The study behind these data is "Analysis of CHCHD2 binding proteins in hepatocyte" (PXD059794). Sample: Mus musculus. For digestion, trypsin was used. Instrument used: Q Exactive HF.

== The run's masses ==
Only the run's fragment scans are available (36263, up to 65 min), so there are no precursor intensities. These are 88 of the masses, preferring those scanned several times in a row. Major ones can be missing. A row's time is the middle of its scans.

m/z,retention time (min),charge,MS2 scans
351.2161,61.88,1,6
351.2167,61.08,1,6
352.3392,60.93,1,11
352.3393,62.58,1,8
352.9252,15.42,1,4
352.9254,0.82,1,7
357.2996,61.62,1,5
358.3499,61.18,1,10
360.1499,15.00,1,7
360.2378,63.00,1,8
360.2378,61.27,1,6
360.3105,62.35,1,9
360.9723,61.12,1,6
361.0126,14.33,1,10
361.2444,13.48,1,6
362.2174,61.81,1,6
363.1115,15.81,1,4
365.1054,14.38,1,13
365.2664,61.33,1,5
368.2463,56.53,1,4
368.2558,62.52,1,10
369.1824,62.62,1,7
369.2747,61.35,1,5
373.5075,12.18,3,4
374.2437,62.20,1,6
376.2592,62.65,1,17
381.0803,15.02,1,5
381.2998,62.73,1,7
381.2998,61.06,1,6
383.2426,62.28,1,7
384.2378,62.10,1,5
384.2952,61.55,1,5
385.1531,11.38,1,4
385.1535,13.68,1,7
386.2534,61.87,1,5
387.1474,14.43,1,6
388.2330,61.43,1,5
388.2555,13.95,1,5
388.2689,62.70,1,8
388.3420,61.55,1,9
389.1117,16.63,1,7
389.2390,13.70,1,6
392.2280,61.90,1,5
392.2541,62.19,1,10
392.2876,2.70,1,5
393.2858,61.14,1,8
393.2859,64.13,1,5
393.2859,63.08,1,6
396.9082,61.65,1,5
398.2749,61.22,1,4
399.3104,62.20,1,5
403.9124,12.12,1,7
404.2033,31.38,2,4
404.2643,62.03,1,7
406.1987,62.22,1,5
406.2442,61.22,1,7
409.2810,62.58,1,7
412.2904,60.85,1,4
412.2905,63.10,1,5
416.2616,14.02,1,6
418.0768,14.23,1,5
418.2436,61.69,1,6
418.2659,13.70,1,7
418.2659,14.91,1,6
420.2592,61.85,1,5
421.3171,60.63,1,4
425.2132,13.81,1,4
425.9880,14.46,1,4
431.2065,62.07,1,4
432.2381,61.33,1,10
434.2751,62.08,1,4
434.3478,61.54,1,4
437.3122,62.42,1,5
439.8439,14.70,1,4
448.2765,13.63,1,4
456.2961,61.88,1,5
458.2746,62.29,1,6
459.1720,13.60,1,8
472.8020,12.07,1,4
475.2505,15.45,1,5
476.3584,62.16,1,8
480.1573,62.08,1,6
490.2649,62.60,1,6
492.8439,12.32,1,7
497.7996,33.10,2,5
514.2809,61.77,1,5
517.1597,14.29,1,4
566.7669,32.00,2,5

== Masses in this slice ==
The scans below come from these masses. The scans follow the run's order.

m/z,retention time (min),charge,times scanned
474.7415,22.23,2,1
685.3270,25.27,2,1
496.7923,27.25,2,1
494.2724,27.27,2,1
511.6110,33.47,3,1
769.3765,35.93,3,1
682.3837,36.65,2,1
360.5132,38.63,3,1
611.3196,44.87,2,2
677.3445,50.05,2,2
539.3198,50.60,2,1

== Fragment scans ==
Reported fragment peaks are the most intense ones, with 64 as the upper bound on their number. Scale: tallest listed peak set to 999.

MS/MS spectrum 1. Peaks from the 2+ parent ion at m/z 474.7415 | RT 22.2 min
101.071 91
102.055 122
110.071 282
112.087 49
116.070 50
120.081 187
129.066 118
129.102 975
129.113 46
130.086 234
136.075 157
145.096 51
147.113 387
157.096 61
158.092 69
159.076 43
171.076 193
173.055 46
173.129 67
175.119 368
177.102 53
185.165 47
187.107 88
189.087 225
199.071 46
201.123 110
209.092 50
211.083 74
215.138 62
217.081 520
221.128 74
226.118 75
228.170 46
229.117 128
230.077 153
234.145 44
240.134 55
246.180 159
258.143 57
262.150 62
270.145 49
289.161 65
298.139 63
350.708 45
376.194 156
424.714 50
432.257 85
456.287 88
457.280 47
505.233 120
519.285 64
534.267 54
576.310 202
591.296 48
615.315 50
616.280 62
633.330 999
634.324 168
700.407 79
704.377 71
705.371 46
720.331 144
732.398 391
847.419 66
Proposed peptides:
1. TDVGGSGLSR, probability 0.99
Peak identities:
- 633.330: y7
- 217.081: b2
- 732.398: y8
- 175.119: y1
- 189.087: a2
- 576.310: y6
- 432.257: y4
- 158.092: y1-17
- 847.419: y9
- 519.285: y5
- 298.139: b3-18
- 262.150: y2
- 258.143: internal-SGL
- 240.134: internal-SGL-18
- 615.315: y7-18
- 112.087: immonium R-17
- 129.113: immonium R
- 199.071: b2-18

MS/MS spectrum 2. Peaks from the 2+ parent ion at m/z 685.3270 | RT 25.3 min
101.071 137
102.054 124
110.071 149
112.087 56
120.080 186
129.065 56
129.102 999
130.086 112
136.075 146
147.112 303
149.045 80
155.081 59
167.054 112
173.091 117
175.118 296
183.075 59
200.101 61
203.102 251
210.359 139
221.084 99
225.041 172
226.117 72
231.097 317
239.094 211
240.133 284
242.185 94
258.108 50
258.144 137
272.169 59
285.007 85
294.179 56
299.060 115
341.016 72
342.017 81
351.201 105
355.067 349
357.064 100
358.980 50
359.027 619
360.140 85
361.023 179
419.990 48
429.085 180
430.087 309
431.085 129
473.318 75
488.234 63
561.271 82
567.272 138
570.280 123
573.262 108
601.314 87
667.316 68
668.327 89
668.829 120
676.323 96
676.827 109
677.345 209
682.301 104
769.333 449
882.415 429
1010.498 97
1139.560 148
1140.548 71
Proposed peptides:
1. TEEKISDSEGFK, probability 0.99
Peak identities:
- 129.102: y1-18
- 769.333: y7
- 882.415: y8
- 231.097: b2
- 147.112: y1
- 203.102: a2
- 120.080: immonium F
- 1139.560: y10
- 567.272: y5
- 102.054: immonium E
- 570.280: y10^2+
- 130.086: y1-17
- 676.827: p-18^2+ 13C
- 351.201: y3
- 682.301: y6
- 1010.498: y9
- 676.323: p-18^2+
- 601.314: b5
- 360.140: b3
- 561.271: y10-18^2+
- 488.234: b4
- 294.179: y2

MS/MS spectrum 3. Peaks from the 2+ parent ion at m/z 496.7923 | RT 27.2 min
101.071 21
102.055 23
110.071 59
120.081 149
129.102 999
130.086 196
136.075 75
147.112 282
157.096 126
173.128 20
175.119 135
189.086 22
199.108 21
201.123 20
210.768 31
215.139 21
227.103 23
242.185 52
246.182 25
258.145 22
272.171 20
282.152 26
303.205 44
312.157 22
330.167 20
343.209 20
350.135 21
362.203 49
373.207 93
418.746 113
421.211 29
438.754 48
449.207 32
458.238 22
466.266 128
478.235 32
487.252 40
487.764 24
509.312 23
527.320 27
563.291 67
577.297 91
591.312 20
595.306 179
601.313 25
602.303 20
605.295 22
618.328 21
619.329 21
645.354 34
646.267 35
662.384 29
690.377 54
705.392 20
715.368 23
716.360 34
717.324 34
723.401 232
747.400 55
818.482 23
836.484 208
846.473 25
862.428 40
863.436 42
Proposed peptides:
1. GVLKEYGVK, probability 0.99
Peak identities:
- 129.102: a2
- 147.112: y1
- 723.401: y6
- 836.484: y7
- 130.086: y1-17
- 595.306: y5
- 466.266: y4
- 157.096: b2
- 418.746: y7^2+
- 577.297: y5-18
- 136.075: immonium Y
- 747.400: b7
- 690.377: b6
- 242.185: a3
- 362.203: y6^2+
- 303.205: y3
- 662.384: a6
- 527.320: b5
- 246.182: y2
- 846.473: b8
- 102.055: immonium E
- 509.312: b5-18
- 818.482: y7-18
- 258.145: internal-KE
- 350.135: internal-EYG
- 705.392: y6-18

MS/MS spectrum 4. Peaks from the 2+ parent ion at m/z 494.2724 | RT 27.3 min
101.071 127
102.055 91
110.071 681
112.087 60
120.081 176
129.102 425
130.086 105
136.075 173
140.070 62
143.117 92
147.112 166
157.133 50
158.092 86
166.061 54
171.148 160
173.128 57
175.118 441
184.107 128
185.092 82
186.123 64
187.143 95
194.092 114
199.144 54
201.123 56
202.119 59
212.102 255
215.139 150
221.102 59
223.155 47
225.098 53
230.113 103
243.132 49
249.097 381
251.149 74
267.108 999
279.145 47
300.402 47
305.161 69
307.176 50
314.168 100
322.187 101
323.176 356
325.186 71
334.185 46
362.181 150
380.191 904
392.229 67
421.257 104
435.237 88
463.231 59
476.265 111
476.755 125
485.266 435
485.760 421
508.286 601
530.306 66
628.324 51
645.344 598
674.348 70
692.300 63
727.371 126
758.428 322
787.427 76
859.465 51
Proposed peptides:
1. QTIHSVFR, probability 0.99
Peak identities:
- 110.071: immonium H
- 508.286: y4
- 645.344: y5
- 175.118: y1
- 485.266: p-18^2+
- 485.760: p-17^2+
- 323.176: y5^2+
- 758.428: y6
- 212.102: b2-18
- 120.081: immonium F
- 215.139: internal-TI
- 101.071: a1
- 421.257: y3
- 230.113: b2
- 322.187: y2
- 314.168: y5-18^2+
- 187.143: internal-TI-28
- 158.092: y1-17
- 251.149: internal-IH
- 325.186: b3-18
- 305.161: y2-17
- 112.087: immonium R-17
- 463.231: b4-17
- 202.119: a2
- 225.098: internal-HS
- 628.324: y5-17
- 223.155: internal-IH-28

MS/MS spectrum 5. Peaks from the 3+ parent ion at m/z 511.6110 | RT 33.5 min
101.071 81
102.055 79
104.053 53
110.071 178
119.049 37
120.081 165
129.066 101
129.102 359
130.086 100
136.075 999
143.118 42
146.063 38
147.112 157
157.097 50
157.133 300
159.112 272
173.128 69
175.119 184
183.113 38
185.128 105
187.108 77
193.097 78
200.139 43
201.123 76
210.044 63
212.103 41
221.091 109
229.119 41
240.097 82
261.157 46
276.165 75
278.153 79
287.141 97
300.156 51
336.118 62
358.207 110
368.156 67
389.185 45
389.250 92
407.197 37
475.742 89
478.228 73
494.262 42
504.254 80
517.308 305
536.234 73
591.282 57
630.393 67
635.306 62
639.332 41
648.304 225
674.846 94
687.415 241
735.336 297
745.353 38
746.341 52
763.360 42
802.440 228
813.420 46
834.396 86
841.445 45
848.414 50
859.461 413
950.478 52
Proposed peptides:
1. ALADLVHSHIQSNK, probability 0.90
Peak identities:
- 129.102: y1-18
- 157.133: a2
- 110.071: immonium H
- 147.112: y1
- 185.128: b2
- 130.086: y1-17
- 674.846: y12^2+
- 475.742: y8^2+
- 101.071: immonium Q
- 950.478: y8
- 813.420: y7
- 261.157: y2
- 639.332: y11^2+

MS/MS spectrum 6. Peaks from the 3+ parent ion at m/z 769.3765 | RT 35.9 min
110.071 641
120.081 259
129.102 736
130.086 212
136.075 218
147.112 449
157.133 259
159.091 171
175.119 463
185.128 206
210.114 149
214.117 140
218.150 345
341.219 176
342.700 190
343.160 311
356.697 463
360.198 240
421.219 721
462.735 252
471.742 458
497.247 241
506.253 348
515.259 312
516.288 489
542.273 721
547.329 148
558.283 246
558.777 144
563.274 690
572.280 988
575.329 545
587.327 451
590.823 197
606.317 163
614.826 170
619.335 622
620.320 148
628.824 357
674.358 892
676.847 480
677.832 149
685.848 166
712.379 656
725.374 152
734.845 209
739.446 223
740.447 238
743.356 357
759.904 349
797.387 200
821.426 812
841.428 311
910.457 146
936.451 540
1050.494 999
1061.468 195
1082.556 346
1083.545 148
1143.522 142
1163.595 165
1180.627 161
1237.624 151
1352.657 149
Proposed peptides:
1. RLTGFHETSNINDFSAGVANR, probability 0.90
Peak identities:
- 1050.494: y10
- 572.280: b10^2+
- 674.358: y7
- 821.426: y8
- 421.219: b7^2+
- 563.274: b10-18^2+
- 110.071: immonium H
- 575.329: b5
- 936.451: y9
- 516.288: y5
- 356.697: b6^2+
- 175.119: y1
- 471.742: b8^2+
- 587.327: y6
- 628.824: b11^2+
- 743.356: b13^2+
- 506.253: b9-18^2+
- 515.259: b9^2+
- 841.428: b7
- 343.160: internal-IND
- 120.081: immonium F
- 462.735: b8-18^2+
- 360.198: y3
- 734.845: b13-17^2+
- 685.848: b12^2+
- 1352.657: b12-18

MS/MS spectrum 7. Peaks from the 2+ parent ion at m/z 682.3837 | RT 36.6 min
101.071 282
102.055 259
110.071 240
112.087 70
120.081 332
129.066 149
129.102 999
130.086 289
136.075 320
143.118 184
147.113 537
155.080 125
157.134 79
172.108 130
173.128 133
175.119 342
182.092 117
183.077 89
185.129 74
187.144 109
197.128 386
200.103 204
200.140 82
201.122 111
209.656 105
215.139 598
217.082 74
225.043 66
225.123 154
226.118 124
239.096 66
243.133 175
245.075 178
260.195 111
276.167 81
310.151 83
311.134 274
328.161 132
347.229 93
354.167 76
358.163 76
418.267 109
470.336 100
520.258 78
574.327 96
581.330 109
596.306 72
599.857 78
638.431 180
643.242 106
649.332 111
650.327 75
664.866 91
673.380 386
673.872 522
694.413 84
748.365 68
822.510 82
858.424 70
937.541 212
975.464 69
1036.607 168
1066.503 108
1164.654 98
Proposed peptides:
1. QAQVDKLYASLK, probability 0.99
Peak identities:
- 129.102: y1-18
- 147.113: y1
- 673.872: p-17^2+
- 673.380: p-18^2+
- 136.075: immonium Y
- 130.086: y1-17
- 101.071: a1
- 311.134: b3-17
- 937.541: y8
- 200.103: b2
- 1036.607: y9
- 173.128: internal-SL-28
- 328.161: b3
- 172.108: a2
- 182.092: b2-18
- 260.195: y2
- 201.122: internal-SL
- 581.330: y5
- 418.267: y4
- 1164.654: y10
- 574.327: y10-17^2+
- 347.229: y3
- 183.077: b2-17
- 694.413: y6
- 310.151: b3-18
- 822.510: y7

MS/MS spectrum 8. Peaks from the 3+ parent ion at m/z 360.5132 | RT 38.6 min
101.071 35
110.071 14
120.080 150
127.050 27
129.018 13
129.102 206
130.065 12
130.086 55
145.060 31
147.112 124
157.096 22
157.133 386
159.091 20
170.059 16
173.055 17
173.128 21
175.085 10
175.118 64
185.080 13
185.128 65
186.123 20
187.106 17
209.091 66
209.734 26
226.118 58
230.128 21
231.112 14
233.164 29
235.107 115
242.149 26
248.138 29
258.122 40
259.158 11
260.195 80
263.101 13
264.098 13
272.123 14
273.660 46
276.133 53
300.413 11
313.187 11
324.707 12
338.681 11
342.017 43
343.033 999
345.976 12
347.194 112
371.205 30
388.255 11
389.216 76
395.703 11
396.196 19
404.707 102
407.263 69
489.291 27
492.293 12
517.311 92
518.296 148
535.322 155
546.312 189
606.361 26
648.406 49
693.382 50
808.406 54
Proposed peptides:
1. DGVDFGKWR, probability 0.99
Peak identities:
- 546.312: y4
- 120.080: immonium F
- 347.194: y5^2+
- 404.707: y6^2+
- 175.118: y1
- 808.406: y6
- 693.382: y5
- 273.660: y4^2+
- 145.060: a2
- 489.291: y3
- 159.091: immonium W
- 396.196: y6-17^2+
- 173.055: b2
- 272.123: b3
- 395.703: y6-18^2+
- 338.681: y5-17^2+

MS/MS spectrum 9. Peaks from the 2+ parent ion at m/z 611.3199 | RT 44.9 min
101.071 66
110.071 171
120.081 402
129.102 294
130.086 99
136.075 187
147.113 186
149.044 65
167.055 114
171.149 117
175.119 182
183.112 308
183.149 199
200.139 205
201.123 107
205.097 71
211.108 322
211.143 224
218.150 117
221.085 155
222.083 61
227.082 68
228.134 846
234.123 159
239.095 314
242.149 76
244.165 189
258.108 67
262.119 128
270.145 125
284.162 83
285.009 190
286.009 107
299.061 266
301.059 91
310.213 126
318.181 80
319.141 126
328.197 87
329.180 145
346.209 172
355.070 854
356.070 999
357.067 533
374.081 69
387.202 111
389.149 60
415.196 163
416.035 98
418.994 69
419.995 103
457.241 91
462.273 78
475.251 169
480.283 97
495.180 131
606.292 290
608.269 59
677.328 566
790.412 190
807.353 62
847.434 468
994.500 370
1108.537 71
Proposed peptides:
1. LNFGLAMEQAK, probability 0.99
Peak identities:
- 228.134: b2
- 677.328: y6
- 847.434: y8
- 120.081: immonium F
- 994.500: y9
- 211.108: b2-17
- 129.102: y1-18
- 606.292: y5
- 200.139: a2
- 790.412: y7
- 147.113: y1
- 346.209: y3
- 475.251: y4
- 415.196: b4-17
- 329.180: y3-17
- 319.141: internal-NFG
- 218.150: y2
- 201.123: y2-17
- 130.086: y1-17
- 457.241: y4-18
- 328.197: y3-18
- 318.181: internal-FGL
- 242.149: internal-GLA
- 1108.537: y10
- 101.071: immonium Q
- 389.149: internal-MEQ

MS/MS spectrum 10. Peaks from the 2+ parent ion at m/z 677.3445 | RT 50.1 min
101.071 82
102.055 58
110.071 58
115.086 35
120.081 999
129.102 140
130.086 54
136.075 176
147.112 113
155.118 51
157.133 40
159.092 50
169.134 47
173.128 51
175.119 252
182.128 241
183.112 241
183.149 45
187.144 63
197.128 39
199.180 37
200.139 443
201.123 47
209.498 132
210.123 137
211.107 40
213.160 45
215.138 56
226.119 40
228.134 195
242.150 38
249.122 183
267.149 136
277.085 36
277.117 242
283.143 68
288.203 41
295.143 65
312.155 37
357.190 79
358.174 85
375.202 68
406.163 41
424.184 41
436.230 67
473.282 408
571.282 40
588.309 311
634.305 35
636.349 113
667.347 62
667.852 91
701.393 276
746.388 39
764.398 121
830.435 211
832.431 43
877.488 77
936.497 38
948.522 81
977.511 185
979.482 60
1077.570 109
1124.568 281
Proposed peptides:
1. FEEALQSIFNR, probability 0.99
Peak identities:
- 120.081: immonium F
- 175.119: y1
- 277.117: b2
- 249.122: a2
- 764.398: y6
- 636.349: y5
- 1077.570: y9
- 101.071: immonium Q
- 948.522: y8
- 877.488: y7
- 375.202: internal-IFN
- 436.230: y3
- 102.055: immonium E
- 406.163: b3
- 746.388: y6-18

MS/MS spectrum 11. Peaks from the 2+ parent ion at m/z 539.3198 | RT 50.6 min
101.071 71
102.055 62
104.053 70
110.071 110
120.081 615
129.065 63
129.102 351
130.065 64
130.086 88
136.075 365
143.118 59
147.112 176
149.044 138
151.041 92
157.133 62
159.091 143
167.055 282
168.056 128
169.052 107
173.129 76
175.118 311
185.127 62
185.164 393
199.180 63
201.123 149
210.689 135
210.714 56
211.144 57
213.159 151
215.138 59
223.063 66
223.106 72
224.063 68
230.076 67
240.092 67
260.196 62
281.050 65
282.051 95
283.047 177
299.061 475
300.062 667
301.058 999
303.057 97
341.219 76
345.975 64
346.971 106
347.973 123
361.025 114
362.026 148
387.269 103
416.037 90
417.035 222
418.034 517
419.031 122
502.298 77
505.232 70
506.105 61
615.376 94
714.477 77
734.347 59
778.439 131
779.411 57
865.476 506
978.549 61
Proposed peptides: unidentified

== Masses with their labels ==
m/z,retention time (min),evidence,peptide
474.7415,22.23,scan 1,TDVGGSGLSR
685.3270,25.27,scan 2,TEEKISDSEGFK
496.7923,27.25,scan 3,GVLKEYGVK
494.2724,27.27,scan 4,QTIHSVFR
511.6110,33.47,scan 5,ALADLVHSHIQSNK
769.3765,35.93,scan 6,RLTGFHETSNINDFSAGVANR
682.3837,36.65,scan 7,QAQVDKLYASLK
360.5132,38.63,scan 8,DGVDFGKWR
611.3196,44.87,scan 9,LNFGLAMEQAK
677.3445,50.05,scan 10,FEEALQSIFNR
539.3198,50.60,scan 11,unknown